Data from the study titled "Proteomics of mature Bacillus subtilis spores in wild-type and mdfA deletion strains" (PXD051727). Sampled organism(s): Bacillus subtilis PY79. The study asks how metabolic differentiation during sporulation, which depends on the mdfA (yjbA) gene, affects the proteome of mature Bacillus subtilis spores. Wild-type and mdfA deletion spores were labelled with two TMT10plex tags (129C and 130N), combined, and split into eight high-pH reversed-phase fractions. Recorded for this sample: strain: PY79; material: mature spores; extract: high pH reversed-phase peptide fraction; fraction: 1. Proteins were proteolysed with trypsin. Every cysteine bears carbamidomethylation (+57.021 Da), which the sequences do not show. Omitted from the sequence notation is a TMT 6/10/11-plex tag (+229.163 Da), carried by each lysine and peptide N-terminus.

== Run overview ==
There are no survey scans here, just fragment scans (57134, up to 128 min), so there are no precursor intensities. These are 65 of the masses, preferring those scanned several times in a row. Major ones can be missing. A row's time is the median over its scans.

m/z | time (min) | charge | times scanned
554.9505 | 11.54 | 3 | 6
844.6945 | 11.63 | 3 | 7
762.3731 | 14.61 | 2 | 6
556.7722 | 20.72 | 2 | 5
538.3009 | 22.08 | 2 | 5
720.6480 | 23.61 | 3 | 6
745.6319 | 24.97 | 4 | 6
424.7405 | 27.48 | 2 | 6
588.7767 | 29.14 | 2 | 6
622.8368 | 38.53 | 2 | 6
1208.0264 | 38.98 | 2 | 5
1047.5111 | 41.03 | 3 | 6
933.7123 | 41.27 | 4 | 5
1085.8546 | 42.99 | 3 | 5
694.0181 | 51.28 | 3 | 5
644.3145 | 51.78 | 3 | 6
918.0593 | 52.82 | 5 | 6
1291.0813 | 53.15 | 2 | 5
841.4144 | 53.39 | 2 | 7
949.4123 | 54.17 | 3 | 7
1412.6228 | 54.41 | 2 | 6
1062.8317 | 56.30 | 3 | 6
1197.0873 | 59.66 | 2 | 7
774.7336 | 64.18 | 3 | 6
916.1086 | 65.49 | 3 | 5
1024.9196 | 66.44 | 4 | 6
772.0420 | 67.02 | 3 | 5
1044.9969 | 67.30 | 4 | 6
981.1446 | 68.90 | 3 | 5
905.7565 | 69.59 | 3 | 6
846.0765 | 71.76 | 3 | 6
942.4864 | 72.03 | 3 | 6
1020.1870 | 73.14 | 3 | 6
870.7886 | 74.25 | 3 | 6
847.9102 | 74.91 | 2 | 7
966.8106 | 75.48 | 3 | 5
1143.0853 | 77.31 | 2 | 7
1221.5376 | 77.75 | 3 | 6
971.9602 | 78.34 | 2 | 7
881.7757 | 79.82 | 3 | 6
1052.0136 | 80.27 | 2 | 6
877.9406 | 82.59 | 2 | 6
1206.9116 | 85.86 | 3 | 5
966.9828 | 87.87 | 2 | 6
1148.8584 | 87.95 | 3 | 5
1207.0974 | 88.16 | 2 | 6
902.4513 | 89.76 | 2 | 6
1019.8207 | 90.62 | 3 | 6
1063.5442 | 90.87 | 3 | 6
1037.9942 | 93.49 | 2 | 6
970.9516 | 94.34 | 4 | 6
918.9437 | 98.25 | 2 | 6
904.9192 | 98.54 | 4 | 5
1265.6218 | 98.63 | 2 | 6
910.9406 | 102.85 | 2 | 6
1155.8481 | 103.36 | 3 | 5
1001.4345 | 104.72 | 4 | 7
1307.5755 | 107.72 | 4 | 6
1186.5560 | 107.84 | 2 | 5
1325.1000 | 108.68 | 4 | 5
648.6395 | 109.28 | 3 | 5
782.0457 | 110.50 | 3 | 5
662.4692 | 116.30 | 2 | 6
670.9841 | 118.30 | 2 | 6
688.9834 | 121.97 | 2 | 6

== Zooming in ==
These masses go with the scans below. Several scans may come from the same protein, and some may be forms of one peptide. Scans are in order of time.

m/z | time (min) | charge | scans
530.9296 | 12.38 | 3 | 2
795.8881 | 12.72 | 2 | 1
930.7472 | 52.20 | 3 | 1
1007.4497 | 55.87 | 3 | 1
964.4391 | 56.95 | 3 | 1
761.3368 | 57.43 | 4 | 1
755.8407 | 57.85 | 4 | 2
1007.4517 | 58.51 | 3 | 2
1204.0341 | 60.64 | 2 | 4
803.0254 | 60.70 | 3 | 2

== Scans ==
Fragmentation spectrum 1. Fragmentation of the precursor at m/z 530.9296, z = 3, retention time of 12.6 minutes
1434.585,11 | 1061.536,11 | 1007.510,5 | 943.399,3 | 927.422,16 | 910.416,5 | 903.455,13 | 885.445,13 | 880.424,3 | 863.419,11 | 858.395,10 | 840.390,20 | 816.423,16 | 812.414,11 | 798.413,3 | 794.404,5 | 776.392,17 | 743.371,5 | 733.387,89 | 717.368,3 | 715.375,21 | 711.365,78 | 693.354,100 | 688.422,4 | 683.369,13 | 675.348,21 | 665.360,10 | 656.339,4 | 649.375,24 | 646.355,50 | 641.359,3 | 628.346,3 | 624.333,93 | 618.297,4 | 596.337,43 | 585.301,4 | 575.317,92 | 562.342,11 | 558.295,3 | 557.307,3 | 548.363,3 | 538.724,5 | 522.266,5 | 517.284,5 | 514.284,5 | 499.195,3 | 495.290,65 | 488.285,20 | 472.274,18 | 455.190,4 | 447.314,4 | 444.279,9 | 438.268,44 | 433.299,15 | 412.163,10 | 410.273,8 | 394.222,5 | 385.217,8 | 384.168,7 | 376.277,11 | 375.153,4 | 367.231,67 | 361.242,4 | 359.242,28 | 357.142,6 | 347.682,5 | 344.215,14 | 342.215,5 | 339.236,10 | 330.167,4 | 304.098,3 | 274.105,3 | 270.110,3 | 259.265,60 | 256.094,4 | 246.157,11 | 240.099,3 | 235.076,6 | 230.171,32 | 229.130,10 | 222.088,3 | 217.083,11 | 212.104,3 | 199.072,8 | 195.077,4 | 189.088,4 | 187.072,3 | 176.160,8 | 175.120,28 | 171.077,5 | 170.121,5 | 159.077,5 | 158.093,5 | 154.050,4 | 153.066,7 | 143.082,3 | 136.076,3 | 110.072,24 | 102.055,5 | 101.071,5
Peptide: HAGESM(+15.99)SASEIAR, 99%
Interpreted peaks: {"immonium E": 102.055, "immonium H": 110.072, "y1-NH3+": 158.093, "int(SA)": 159.077, "y1+": 175.120, "int(GE)": 187.072, "int(ES-CO)": 189.088, "int(ES-H2O)": 199.072, "int(ES)": 217.083, "y2-NH3+": 229.130, "whole tag": 230.171, "int(SM(+15.99))": 235.076, "y2+": 246.157, "int(GES-H2O)": 256.094, "int(GES)": 274.105, "int(SEI)": 330.167, "a1+": 339.236, "y3-NH3+": 342.215, "y3+": 359.242, "b1+": 367.231, "int(SASE)": 375.153, "a2+": 410.273, "b2+": 438.268, "y4+": 488.285, "b3+": 495.290, "y5-H2O+": 557.307, "y5-NH3+": 558.295, "y5+": 575.317, "a4+": 596.337, "b4+": 624.333, "y6-H2O+": 628.346, "y6+": 646.355, "a5+": 683.369, "b5-H2O+": 693.354, "b5+": 711.365, "y7-H2O+": 715.375, "y7+": 733.387, "b6-CH4SO+": 794.404, "y8-CH4SO+": 816.423, "b6-H2O+": 840.390, "b6+": 858.395, "y8+": 880.424, "y9-CH4SO+": 903.455, "b7-H2O+": 927.422}

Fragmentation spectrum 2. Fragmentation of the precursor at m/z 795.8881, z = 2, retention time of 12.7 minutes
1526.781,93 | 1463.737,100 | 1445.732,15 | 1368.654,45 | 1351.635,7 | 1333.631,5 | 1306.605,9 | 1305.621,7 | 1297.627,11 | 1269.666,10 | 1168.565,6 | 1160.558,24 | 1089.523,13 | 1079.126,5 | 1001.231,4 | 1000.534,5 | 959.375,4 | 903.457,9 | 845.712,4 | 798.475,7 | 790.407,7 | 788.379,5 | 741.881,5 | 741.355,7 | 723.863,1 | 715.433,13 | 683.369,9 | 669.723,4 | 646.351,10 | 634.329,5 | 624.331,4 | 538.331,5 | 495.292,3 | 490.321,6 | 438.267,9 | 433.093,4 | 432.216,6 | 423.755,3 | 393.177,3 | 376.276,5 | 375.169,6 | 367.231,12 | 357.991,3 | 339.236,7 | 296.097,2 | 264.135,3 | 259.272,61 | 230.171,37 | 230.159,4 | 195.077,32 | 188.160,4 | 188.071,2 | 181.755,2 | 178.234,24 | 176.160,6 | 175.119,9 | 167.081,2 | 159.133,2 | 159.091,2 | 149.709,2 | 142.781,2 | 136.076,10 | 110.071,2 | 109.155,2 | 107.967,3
Same neutral mass as scan 1, in a different charge state and at about the same time. Recurring here: scan 1's b1+, b2+, b3+, b4+, y1+ and y6+.
Peptide: HAGESM(+15.99)SASEIAR, 90%
Interpreted peaks: {"immonium H": 110.071, "y1+": 175.119, "whole tag": 230.171, "a1+": 339.236, "b1+": 367.231, "b2+": 438.267, "b3+": 495.292, "b4+": 624.331, "y6+": 646.351, "y9-CH4SO+": 903.457, "y11-CH4SO+": 1089.523, "y12-CH4SO+": 1160.558}

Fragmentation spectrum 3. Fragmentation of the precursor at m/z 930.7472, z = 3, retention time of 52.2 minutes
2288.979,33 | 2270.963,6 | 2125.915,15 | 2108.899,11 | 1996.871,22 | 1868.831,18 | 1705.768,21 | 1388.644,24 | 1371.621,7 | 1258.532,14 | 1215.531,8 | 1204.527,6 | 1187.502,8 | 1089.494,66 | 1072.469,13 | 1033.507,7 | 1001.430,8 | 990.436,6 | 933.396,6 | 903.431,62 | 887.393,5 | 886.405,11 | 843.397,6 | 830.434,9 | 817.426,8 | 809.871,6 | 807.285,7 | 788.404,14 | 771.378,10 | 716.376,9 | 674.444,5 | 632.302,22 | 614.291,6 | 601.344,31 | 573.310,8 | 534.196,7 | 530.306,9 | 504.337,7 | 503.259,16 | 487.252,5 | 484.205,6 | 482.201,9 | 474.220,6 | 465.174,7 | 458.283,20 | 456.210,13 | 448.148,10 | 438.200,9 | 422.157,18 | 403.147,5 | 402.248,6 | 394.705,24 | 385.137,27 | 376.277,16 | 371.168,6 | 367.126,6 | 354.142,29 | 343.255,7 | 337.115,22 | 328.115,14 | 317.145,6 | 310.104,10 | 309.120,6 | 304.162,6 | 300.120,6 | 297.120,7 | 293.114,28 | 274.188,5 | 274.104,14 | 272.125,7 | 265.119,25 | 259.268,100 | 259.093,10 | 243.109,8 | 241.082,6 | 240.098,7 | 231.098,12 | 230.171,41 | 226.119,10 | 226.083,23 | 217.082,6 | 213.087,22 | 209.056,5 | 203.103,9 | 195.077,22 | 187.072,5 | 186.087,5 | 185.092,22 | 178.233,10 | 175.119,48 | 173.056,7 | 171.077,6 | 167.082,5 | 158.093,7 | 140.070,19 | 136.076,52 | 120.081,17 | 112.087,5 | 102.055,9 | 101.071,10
Peptide: DGVYEEYSTELADADDREAQER, 90%
Interpreted peaks: {"immonium Q": 101.071, "immonium E": 102.055, "immonium R-NH3": 112.087, "immonium Y": 136.076, "y1-NH3+": 158.093, "y1+": 175.119, "whole tag": 230.171, "y2+": 304.162, "y6++": 394.705, "int(YEE)": 422.157, "y4+": 503.259, "y5-H2O+": 614.291, "y5+": 632.302, "y6-NH3+": 771.378, "y6+": 788.404, "y14++": 809.871, "y7-NH3+": 886.405, "y7+": 903.431, "y17-H2O++": 990.436, "y8-NH3+": 1001.430, "y9-NH3+": 1072.469, "y9+": 1089.494, "y10-NH3+": 1187.502, "y10+": 1204.527, "y11-NH3+": 1258.532, "y12-NH3+": 1371.621, "y12+": 1388.644, "y15+": 1705.768, "y16+": 1868.831, "y18-H2O+": 2108.899}

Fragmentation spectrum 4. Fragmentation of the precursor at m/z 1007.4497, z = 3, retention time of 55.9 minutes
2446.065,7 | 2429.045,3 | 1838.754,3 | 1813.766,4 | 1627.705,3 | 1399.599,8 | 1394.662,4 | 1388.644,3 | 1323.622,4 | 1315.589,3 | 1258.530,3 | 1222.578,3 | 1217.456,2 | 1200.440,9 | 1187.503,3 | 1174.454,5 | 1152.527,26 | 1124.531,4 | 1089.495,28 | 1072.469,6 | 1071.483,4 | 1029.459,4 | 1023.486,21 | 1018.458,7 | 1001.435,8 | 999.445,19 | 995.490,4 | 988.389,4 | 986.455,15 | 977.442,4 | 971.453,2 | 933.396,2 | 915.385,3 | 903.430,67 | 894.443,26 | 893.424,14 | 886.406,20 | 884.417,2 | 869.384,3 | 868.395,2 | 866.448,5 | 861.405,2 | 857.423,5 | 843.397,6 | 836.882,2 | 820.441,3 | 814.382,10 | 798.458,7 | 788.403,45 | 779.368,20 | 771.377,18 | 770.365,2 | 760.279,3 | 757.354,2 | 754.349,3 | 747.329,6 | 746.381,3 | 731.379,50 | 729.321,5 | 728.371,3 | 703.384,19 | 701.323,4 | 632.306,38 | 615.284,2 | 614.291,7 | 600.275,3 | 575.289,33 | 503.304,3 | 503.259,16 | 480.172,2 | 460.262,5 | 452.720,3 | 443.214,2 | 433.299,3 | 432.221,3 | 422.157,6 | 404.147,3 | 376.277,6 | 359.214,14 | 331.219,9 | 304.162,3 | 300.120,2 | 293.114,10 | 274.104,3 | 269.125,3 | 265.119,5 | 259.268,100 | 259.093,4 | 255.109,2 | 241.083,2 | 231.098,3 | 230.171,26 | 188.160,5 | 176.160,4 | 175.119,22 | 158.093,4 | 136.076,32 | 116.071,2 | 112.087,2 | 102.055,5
Compared with scan 3, this peptide measures about 230.11 Da heavier. Shared peaks include scan 3's y1+, y2+, y4+, y6+, y7+, y9+ and y12+.
Peptide: ETDGVYEEYSTELADADDREAQER, 95%
Interpreted peaks: {"immonium E": 102.055, "immonium R-NH3": 112.087, "immonium Y": 136.076, "y1-NH3+": 158.093, "y1+": 175.119, "whole tag": 230.171, "int(TE)": 231.098, "int(EE-H2O)": 241.083, "int(EE)": 259.093, "int(YE-CO)": 265.119, "int(TDG)": 274.104, "int(YE)": 293.114, "y2+": 304.162, "a1+": 331.219, "b1+": 359.214, "int(YEE-H2O)": 404.147, "int(YEE)": 422.157, "y3+": 432.221, "y7-H2O++": 443.214, "b2+": 460.262, "y4+": 503.259, "b3+": 575.289, "b4+": 632.306, "a5+": 703.384, "b5+": 731.379, "y6-NH3+": 771.377, "y6+": 788.403, "a6+": 866.448, "y7-NH3+": 886.406, "b6+": 894.443, "y7+": 903.430, "a7+": 995.490, "y17++": 999.445, "y8+": 1018.458, "b7+": 1023.486, "y9-H2O+": 1071.483, "y9-NH3+": 1072.469, "y9+": 1089.495, "a8+": 1124.531, "b8+": 1152.527, "y10-NH3+": 1187.503, "y11-NH3+": 1258.530, "b9+": 1315.589, "y12+": 1388.644, "y21-NH3+": 2429.045, "y21+": 2446.065}

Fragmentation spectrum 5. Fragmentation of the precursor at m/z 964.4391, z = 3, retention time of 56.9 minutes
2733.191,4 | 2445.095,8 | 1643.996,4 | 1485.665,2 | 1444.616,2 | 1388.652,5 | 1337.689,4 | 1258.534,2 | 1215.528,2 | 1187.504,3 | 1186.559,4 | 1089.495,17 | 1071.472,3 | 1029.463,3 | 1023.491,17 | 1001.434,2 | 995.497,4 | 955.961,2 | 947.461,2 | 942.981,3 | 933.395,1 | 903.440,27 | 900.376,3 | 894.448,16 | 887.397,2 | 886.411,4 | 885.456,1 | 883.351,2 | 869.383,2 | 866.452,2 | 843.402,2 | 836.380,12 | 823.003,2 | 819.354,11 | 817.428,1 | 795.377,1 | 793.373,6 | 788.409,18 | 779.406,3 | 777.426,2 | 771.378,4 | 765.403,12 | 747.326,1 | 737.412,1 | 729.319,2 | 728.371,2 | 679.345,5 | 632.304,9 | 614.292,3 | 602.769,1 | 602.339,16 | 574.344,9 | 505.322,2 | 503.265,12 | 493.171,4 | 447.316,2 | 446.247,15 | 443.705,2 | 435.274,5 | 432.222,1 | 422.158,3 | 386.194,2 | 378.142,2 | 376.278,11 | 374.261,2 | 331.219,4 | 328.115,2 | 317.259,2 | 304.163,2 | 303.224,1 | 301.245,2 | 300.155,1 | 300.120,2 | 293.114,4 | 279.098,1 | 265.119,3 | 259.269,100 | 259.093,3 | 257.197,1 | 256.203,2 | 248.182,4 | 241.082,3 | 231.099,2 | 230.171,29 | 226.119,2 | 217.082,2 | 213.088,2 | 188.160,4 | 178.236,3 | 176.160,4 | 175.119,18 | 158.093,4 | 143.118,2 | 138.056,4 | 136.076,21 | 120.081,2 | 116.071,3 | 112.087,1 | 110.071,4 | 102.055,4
Relative to scan 3, this peptide measures about 101.08 Da heavier. Shared peaks include that scan's y1+, y2+, y5+, y6+, y7+, y9+ and y12+.
Peptide: TDGVYEEYSTELADADDREAQER, 99%
Interpreted peaks: {"immonium E": 102.055, "immonium R-NH3": 112.087, "immonium Y": 136.076, "y1-NH3+": 158.093, "y1+": 175.119, "int(TE-H2O)": 213.088, "whole tag": 230.171, "int(TE)": 231.099, "int(EE-H2O)": 241.082, "int(EE)": 259.093, "int(YE-CO)": 265.119, "int(YE)": 293.114, "int(LAD)": 300.155, "a1+": 303.224, "y2+": 304.163, "b1+": 331.219, "y6-NH3++": 386.194, "int(YEE)": 422.158, "y3+": 432.222, "y7-NH3++": 443.705, "b2+": 446.247, "b3+": 503.265, "a4+": 574.344, "b4+": 602.339, "y10++": 602.769, "y5-H2O+": 614.292, "y5+": 632.304, "a5+": 737.412, "b5+": 765.403, "y6-NH3+": 771.378, "y6+": 788.409, "a6+": 866.452, "y7-NH3+": 886.411, "b6+": 894.448, "y7+": 903.440, "a7+": 995.497, "y8-NH3+": 1001.434, "b7+": 1023.491, "y9-H2O+": 1071.472, "y9+": 1089.495, "b8+": 1186.559, "y10-NH3+": 1187.504, "y11-NH3+": 1258.534, "y12+": 1388.652, "b11-H2O+": 1485.665}

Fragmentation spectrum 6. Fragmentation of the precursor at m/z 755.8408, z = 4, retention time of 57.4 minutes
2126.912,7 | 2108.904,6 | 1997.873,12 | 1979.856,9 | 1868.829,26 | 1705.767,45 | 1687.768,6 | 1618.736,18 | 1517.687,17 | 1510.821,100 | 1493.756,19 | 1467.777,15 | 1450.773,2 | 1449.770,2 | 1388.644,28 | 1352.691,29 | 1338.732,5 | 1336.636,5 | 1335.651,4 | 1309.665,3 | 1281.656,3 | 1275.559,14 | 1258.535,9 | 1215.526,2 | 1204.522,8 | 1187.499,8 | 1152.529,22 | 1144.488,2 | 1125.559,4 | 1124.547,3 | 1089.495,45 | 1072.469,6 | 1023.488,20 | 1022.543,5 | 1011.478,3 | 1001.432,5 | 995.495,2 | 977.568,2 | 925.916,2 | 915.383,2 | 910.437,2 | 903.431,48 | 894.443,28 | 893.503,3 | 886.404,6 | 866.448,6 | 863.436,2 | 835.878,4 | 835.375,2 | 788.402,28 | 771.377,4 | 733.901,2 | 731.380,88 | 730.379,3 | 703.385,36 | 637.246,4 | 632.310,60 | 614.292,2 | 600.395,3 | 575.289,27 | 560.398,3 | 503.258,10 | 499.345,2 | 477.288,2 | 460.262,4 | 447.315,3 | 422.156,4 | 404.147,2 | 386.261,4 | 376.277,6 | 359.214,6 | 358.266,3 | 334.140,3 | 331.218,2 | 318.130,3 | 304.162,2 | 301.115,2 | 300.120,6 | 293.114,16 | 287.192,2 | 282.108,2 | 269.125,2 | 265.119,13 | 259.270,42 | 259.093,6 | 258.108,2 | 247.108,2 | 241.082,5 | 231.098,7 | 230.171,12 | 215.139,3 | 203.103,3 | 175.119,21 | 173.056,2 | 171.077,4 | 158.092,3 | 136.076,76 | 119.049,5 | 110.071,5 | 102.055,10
The same neutral mass as scan 4, in a different charge state, but 2 min later. Recurring here: that scan's b8+, y1+, y2+, y4+, y6+, y7+, y9+ and y12+.
Peptide: ETDGVYEEYSTELADADDREAQER, 95%
Interpreted peaks: {"immonium E": 102.055, "immonium Y": 136.076, "y1-NH3+": 158.092, "int(DG)": 173.056, "y1+": 175.119, "int(TE-CO)": 203.103, "whole tag": 230.171, "int(TE)": 231.098, "int(EE-H2O)": 241.082, "int(QE)": 258.108, "int(EE)": 259.093, "int(YE-CO)": 265.119, "int(YE)": 293.114, "int(STE-H2O)": 300.120, "y2+": 304.162, "int(STE)": 318.130, "a1+": 331.218, "b1+": 359.214, "int(YEE-H2O)": 404.147, "int(YEE)": 422.156, "b2+": 460.262, "y4+": 503.258, "b3+": 575.289, "b4+": 632.310, "a5+": 703.385, "b5+": 731.380, "y6-NH3+": 771.377, "y6+": 788.402, "a6+": 866.448, "y7-NH3+": 886.404, "b6+": 894.443, "y7+": 903.431, "y16-H2O++": 925.916, "a7+": 995.495, "y8-NH3+": 1001.432, "b7+": 1023.488, "y9-NH3+": 1072.469, "y9+": 1089.495, "b8+": 1152.529, "y10-NH3+": 1187.499, "y10+": 1204.522, "y11-NH3+": 1258.535, "y11+": 1275.559, "y12+": 1388.644, "y13+": 1517.687, "y14+": 1618.736, "y15-H2O+": 1687.768, "y15+": 1705.767, "y16+": 1868.829, "y17-H2O+": 1979.856, "y17+": 1997.873, "y18-H2O+": 2108.904, "y18+": 2126.912}

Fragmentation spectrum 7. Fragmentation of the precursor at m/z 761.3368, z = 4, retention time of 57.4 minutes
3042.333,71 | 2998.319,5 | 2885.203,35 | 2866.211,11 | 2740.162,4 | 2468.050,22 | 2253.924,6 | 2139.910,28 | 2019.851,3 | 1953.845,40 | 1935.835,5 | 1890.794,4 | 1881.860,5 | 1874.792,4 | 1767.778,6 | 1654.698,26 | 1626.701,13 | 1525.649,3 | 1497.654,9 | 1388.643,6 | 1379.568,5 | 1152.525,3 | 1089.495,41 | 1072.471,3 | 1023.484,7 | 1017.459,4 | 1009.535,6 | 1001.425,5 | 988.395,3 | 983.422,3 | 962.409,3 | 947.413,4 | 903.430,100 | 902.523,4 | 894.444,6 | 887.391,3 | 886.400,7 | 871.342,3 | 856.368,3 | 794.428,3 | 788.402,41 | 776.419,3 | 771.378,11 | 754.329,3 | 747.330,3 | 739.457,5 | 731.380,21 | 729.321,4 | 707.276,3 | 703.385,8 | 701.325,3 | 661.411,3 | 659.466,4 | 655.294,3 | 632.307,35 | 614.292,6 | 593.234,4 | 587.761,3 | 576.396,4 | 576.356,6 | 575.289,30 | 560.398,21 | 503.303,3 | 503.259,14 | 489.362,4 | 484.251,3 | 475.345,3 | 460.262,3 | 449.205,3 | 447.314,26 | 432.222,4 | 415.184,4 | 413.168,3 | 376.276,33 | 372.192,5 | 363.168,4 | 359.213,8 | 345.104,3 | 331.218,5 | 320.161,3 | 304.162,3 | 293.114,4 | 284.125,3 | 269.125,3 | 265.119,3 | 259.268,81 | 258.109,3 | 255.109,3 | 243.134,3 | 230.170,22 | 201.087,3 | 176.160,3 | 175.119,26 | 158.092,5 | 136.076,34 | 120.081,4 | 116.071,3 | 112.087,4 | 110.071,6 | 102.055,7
Peptide: unidentified

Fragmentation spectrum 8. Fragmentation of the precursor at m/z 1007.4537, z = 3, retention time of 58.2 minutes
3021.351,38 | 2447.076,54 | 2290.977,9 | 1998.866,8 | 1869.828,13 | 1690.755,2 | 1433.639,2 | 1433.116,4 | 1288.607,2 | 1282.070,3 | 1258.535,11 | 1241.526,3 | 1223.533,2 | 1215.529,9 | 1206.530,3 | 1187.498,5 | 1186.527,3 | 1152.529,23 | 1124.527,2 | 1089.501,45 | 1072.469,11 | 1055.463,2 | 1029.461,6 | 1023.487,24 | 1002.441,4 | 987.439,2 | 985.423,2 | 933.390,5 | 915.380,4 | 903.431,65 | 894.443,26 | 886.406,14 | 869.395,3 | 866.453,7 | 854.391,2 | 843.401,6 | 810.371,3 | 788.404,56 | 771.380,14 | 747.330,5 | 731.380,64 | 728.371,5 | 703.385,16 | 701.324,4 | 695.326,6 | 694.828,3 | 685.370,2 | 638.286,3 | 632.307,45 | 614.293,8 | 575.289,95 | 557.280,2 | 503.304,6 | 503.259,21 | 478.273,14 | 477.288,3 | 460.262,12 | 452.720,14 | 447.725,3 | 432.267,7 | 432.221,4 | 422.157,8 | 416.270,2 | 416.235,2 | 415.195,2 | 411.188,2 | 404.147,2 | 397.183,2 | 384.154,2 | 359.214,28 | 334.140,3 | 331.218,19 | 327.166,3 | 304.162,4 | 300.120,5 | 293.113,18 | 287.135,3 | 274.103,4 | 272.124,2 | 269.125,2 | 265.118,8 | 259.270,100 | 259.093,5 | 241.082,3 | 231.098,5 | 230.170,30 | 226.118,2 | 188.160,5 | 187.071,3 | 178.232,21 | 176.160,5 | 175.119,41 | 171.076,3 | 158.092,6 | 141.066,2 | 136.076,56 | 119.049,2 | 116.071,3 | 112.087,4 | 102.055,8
The same neutral mass as scan 6, in a different charge state. Recurring here: that scan's b7+, b8+, y1+, y2+, y4+, y6+, y7+ and y9+.
Peptide: ETDGVYEEYSTELADADDREAQER, 98%
Interpreted peaks: {"immonium E": 102.055, "immonium R-NH3": 112.087, "immonium Y": 136.076, "y1-NH3+": 158.092, "y1+": 175.119, "int(AD)": 187.071, "whole tag": 230.170, "int(TE)": 231.098, "int(EE-H2O)": 241.082, "int(EE)": 259.093, "int(YE-CO)": 265.118, "int(DGV)": 272.124, "int(TDG)": 274.103, "y2-NH3+": 287.135, "int(YE)": 293.113, "y2+": 304.162, "a1+": 331.218, "b1+": 359.214, "int(YEE-H2O)": 404.147, "y3-NH3+": 415.195, "int(YEE)": 422.157, "y3+": 432.221, "a2+": 432.267, "b2+": 460.262, "y4+": 503.259, "b3-H2O+": 557.280, "b3+": 575.289, "b4+": 632.307, "y11++": 638.286, "y12++": 694.828, "a5+": 703.385, "b5+": 731.380, "y6-NH3+": 771.380, "y6+": 788.404, "a6+": 866.453, "y7-NH3+": 886.406, "b6+": 894.443, "y7+": 903.431, "b7+": 1023.487, "y9-NH3+": 1072.469, "y9+": 1089.501, "a8+": 1124.527, "b8+": 1152.529, "y10-NH3+": 1187.498, "y21++": 1223.533, "y11-NH3+": 1258.535}

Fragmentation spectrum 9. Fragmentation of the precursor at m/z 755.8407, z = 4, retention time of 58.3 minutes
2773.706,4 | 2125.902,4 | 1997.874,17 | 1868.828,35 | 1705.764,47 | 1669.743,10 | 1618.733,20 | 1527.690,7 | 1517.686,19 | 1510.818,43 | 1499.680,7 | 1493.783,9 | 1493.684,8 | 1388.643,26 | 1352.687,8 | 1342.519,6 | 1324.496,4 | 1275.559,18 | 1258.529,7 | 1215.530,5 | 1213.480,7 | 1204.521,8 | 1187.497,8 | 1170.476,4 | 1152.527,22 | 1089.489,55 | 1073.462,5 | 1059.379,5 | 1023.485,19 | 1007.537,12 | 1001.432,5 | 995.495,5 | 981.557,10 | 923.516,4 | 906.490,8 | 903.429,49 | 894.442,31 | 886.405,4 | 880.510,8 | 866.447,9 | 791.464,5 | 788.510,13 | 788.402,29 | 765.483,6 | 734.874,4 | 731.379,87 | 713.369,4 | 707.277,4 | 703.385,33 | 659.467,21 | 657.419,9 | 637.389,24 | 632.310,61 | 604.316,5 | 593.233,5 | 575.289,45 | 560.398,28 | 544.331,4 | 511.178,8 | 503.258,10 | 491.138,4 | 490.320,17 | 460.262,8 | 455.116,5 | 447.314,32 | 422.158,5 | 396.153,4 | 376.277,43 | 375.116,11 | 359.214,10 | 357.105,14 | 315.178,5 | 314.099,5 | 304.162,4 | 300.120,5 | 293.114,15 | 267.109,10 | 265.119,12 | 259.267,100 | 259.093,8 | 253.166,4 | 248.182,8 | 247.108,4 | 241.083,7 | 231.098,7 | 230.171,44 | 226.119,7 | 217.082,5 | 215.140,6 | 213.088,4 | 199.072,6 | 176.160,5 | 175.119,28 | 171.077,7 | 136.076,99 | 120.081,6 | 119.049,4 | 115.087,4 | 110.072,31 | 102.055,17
Same precursor as scan 6. The peaks in common include scan 6's y10+, y11+, y12+, y13+, y14+, y15+, y16+ and y17+.
Peptide: ETDGVYEEYSTELADADDREAQER, 98%
Interpreted peaks: {"immonium E": 102.055, "immonium Y": 136.076, "y1+": 175.119, "int(TD-H2O)": 199.072, "int(TE-H2O)": 213.088, "int(TD)": 217.082, "whole tag": 230.171, "int(TE)": 231.098, "int(EE-H2O)": 241.083, "int(EE)": 259.093, "int(YE-CO)": 265.119, "int(YE)": 293.114, "y2+": 304.162, "b1+": 359.214, "int(YEE)": 422.158, "b2+": 460.262, "y4+": 503.258, "b3+": 575.289, "a4+": 604.316, "b4+": 632.310, "a5+": 703.385, "b5-H2O+": 713.369, "b5+": 731.379, "y6+": 788.402, "a6+": 866.447, "y7-NH3+": 886.405, "b6+": 894.442, "y7+": 903.429, "a7+": 995.495, "y8-NH3+": 1001.432, "b7+": 1023.485, "y9+": 1089.489, "b8+": 1152.527, "y10-NH3+": 1187.497, "y10+": 1204.521, "y11-NH3+": 1258.529, "y11+": 1275.559, "y12+": 1388.643, "y13-H2O+": 1499.680, "y13+": 1517.686, "y14+": 1618.733, "y15+": 1705.764, "y16+": 1868.828, "y17+": 1997.874}

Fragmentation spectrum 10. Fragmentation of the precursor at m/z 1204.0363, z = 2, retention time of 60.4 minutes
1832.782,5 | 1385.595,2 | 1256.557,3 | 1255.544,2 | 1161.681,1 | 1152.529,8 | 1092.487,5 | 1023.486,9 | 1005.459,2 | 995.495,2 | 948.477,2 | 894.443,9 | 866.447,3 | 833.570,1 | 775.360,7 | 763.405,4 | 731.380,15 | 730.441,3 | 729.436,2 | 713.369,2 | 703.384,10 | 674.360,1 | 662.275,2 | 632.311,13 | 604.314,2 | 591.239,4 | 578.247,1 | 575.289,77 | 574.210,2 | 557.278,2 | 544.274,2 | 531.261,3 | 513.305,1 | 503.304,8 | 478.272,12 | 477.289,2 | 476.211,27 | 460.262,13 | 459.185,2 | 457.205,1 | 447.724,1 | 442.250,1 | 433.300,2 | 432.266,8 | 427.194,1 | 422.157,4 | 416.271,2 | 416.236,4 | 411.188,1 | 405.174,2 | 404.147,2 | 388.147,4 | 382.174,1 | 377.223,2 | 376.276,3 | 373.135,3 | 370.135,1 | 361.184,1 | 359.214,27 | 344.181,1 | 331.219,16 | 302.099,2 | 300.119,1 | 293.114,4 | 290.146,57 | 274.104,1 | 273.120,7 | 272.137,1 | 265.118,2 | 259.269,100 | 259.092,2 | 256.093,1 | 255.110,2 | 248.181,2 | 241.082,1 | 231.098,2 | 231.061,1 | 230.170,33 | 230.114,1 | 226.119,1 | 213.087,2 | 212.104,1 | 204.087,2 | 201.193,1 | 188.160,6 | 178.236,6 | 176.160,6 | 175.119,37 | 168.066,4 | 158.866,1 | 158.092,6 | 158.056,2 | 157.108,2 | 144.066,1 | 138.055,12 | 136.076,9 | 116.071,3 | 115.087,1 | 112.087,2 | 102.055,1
Relative to scan 4, this peptide measures about 613.27 Da lighter. Recurring here: scan 4's b2+, b3+, b4+, b5+, b6+, b7+, b8+ and y1+. Moved by the same mass: scan 4's y12+ to 775.360 (y7+ here), y21+ to 1832.782 (y16+ here).
Peptide: ETDGVYEEYSTELADADDR, 99%
Interpreted peaks: {"immonium E": 102.055, "immonium R-NH3": 112.087, "immonium Y": 136.076, "y1-H2O+": 157.108, "y1-NH3+": 158.092, "y1+": 175.119, "int(TE-H2O)": 213.087, "whole tag": 230.170, "int(DD)": 231.061, "int(TE)": 231.098, "int(EE-H2O)": 241.082, "int(TDG-H2O)": 256.093, "int(EE)": 259.092, "int(YE-CO)": 265.118, "y2-H2O+": 272.137, "y2-NH3+": 273.120, "int(TDG)": 274.104, "y2+": 290.146, "int(YE)": 293.114, "int(DAD)": 302.099, "a1+": 331.219, "int(TEL)": 344.181, "b1+": 359.214, "int(ADAD)": 373.135, "y3-NH3+": 388.147, "int(YEE-H2O)": 404.147, "y3+": 405.174, "int(YEE)": 422.157, "a2+": 432.266, "b2-H2O+": 442.250, "y4-NH3+": 459.185, "b2+": 460.262, "y4+": 476.211, "b3-H2O+": 557.278, "y5-NH3+": 574.210, "b3+": 575.289, "y5+": 591.239, "a4+": 604.314, "b4+": 632.311, "y6+": 662.275, "a5+": 703.384, "b5-H2O+": 713.369, "b5+": 731.380, "y7+": 775.360, "a6+": 866.447, "b6+": 894.443, "a7+": 995.495, "y9+": 1005.459, "b7+": 1023.486, "y10+": 1092.487, "b8+": 1152.529, "y11+": 1255.544, "y11+ 13C": 1256.557, "y16+": 1832.782}

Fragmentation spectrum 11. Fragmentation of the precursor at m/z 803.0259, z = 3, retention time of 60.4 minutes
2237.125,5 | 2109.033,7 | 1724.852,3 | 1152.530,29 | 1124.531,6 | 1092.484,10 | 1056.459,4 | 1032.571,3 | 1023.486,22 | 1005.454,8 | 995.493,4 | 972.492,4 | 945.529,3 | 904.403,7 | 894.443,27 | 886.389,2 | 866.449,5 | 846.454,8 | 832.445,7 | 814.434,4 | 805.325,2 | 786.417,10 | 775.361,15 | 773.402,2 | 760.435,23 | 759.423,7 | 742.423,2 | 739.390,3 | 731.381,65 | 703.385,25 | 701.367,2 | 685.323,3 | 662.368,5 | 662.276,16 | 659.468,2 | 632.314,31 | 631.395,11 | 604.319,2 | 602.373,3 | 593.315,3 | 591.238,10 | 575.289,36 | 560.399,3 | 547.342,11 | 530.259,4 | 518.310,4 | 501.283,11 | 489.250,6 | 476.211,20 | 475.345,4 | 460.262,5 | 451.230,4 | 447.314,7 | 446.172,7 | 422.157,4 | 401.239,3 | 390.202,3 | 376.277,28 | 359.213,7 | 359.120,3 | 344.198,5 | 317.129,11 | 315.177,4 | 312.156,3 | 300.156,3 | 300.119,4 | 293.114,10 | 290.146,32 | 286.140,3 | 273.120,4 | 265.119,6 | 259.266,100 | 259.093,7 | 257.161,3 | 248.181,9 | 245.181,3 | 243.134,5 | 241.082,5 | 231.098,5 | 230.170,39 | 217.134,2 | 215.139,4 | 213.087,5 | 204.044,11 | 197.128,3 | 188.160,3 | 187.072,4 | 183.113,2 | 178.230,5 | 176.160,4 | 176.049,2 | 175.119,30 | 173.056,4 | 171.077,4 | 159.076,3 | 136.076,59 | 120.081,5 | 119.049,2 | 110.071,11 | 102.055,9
The same neutral mass as scan 10, in a different charge state and at about the same time. Shared peaks include that scan's y1+, y2+, y4+, y5+, y6+, y7+, y9+ and y10+.
Peptide: ETDGVYEEYSTELADADDR, 99%
Interpreted peaks: {"immonium E": 102.055, "immonium Y": 136.076, "int(AD-CO)": 159.076, "int(DG)": 173.056, "y1+": 175.119, "int(AD)": 187.072, "int(TE-H2O)": 213.087, "int(EL-CO)": 215.139, "whole tag": 230.170, "int(TE)": 231.098, "int(EE-H2O)": 241.082, "int(EL)": 243.134, "int(EE)": 259.093, "int(YE-CO)": 265.119, "y2-NH3+": 273.120, "y2+": 290.146, "int(YE)": 293.114, "int(LAD)": 300.156, "b1+": 359.213, "int(YEE)": 422.157, "b2+": 460.262, "y4+": 476.211, "b3+": 575.289, "y5+": 591.238, "a4+": 604.319, "b4+": 632.314, "y6+": 662.276, "a5+": 703.385, "b5+": 731.381, "y7+": 775.361, "a6+": 866.449, "y8-H2O+": 886.389, "b6+": 894.443, "y8+": 904.403, "a7+": 995.493, "y9+": 1005.454, "b7+": 1023.486, "y10+": 1092.484, "a8+": 1124.531, "b8+": 1152.530}

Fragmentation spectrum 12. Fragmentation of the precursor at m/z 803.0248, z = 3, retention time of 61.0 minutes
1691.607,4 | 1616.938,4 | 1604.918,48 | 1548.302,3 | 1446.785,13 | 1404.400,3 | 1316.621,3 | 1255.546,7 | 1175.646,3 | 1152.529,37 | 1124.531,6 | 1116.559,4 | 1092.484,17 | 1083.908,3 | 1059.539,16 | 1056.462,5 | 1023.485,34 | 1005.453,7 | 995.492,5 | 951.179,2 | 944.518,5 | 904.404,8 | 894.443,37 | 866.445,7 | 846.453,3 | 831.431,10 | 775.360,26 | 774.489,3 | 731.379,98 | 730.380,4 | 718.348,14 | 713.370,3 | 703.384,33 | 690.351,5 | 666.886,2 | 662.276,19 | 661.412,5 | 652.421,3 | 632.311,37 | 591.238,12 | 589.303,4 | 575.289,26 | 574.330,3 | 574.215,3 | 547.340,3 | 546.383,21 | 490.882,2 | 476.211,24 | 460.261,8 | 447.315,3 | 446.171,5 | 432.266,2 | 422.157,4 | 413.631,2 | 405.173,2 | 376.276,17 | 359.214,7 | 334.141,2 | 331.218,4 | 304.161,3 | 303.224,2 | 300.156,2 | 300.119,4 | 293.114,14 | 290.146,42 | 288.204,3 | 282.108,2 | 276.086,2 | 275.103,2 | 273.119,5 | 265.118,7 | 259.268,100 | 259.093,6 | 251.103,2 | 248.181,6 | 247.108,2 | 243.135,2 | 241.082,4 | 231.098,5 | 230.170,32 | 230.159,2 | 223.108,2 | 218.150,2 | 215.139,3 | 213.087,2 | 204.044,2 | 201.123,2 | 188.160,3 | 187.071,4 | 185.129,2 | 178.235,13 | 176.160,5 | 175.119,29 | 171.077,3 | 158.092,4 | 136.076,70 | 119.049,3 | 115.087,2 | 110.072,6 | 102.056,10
Same precursor as scan 11. Shared peaks include that scan's y2+, y4+, y5+, y6+, y7+, y8+, y9+ and y10+.
Peptide: ETDGVYEEYSTELADADDR, 99%
Interpreted peaks: {"immonium E": 102.056, "immonium Y": 136.076, "y1-NH3+": 158.092, "y1+": 175.119, "int(LA)": 185.129, "int(AD)": 187.071, "int(TE-H2O)": 213.087, "int(EL-CO)": 215.139, "int(YS-CO)": 223.108, "whole tag": 230.170, "int(TE)": 231.098, "int(EE-H2O)": 241.082, "int(EL)": 243.135, "int(YS)": 251.103, "int(EE)": 259.093, "int(YE-CO)": 265.118, "y2-NH3+": 273.119, "int(YE-H2O)": 275.103, "y2+": 290.146, "int(YE)": 293.114, "int(LAD)": 300.156, "a1+": 331.218, "b1+": 359.214, "y3+": 405.173, "int(YEE)": 422.157, "a2+": 432.266, "b2+": 460.261, "y4+": 476.211, "y5-NH3+": 574.215, "b3+": 575.289, "y5+": 591.238, "b4+": 632.311, "y6+": 662.276, "a5+": 703.384, "b5-H2O+": 713.370, "b5+": 731.379, "y7+": 775.360, "a6+": 866.445, "b6+": 894.443, "y8+": 904.404, "a7+": 995.492, "y9+": 1005.453, "b7+": 1023.485, "y10+": 1092.484, "a8+": 1124.531, "b8+": 1152.529, "y11+": 1255.546}

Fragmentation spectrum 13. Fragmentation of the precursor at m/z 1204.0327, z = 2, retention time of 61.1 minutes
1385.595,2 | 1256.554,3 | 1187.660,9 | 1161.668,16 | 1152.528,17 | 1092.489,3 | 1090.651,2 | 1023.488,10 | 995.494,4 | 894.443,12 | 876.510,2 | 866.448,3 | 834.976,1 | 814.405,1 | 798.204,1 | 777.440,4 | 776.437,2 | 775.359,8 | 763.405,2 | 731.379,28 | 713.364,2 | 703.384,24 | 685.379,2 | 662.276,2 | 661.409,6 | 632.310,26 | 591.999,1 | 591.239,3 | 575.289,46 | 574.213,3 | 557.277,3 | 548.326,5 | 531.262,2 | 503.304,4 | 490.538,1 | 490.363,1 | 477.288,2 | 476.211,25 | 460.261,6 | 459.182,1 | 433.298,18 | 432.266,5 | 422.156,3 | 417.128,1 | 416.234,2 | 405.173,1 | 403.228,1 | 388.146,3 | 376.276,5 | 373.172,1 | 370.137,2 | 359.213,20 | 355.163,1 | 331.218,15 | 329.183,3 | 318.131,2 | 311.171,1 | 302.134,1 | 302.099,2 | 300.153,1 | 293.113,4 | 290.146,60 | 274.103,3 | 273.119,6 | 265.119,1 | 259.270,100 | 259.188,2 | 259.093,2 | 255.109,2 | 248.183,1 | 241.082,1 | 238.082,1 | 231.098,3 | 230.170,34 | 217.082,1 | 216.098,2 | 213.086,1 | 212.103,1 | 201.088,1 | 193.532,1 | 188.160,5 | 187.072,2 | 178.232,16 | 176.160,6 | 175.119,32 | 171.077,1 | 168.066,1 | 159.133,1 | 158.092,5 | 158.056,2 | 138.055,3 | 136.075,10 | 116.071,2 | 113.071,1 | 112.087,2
The same neutral mass as scan 12, at another charge and at about the same time. The peaks in common include that scan's y1+, y2+, y3+, y4+, y5+, y6+, y7+ and y10+.
Peptide: ETDGVYEEYSTELADADDR, 99%
Interpreted peaks: {"immonium R-NH3": 112.087, "immonium Y": 136.075, "y1-NH3+": 158.092, "y1+": 175.119, "int(AD)": 187.072, "int(TE-H2O)": 213.086, "int(TD)": 217.082, "whole tag": 230.170, "int(TE)": 231.098, "int(EE-H2O)": 241.082, "int(EE)": 259.093, "int(YE-CO)": 265.119, "y2-NH3+": 273.119, "int(TDG)": 274.103, "y2+": 290.146, "int(YE)": 293.113, "int(LAD)": 300.153, "int(DAD)": 302.099, "int(STE)": 318.131, "a1+": 331.218, "b1+": 359.213, "int(TDGV)": 373.172, "y3-NH3+": 388.146, "y3+": 405.173, "int(DADD)": 417.128, "int(YEE)": 422.156, "a2+": 432.266, "y4-NH3+": 459.182, "b2+": 460.261, "y4+": 476.211, "b3-H2O+": 557.277, "y5-NH3+": 574.213, "b3+": 575.289, "y5+": 591.239, "b4+": 632.310, "y6+": 662.276, "a5+": 703.384, "b5-H2O+": 713.364, "b5+": 731.379, "y7+": 775.359, "a6+": 866.448, "b6+": 894.443, "a7+": 995.494, "b7+": 1023.488, "y10+": 1092.489, "b8+": 1152.528}

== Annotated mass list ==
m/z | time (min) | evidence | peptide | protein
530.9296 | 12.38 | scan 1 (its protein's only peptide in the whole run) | HAGESM(+15.99)SASEIAR | clpQ (rests on one peptide)
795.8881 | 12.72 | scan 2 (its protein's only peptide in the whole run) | HAGESM(+15.99)SASEIAR | clpQ (rests on one peptide)
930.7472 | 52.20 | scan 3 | DGVYEEYSTELADADDREAQER | yfhD
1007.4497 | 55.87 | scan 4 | ETDGVYEEYSTELADADDREAQER | yfhD
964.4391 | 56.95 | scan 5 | TDGVYEEYSTELADADDREAQER | yfhD
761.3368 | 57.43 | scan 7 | no label | -
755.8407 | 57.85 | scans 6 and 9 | ETDGVYEEYSTELADADDREAQER | yfhD
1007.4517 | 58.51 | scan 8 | ETDGVYEEYSTELADADDREAQER | yfhD
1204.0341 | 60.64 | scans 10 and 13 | ETDGVYEEYSTELADADDR | yfhD
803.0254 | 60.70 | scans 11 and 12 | ETDGVYEEYSTELADADDR | yfhD

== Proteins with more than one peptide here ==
- Scans 3, 4, 5, 6, 8, 9, 10, 11, 12 and 13: 4 peptides of Uncharacterized protein YfhD (yfhD, O31572). These scans cover residues 27-50 of its 63 residues.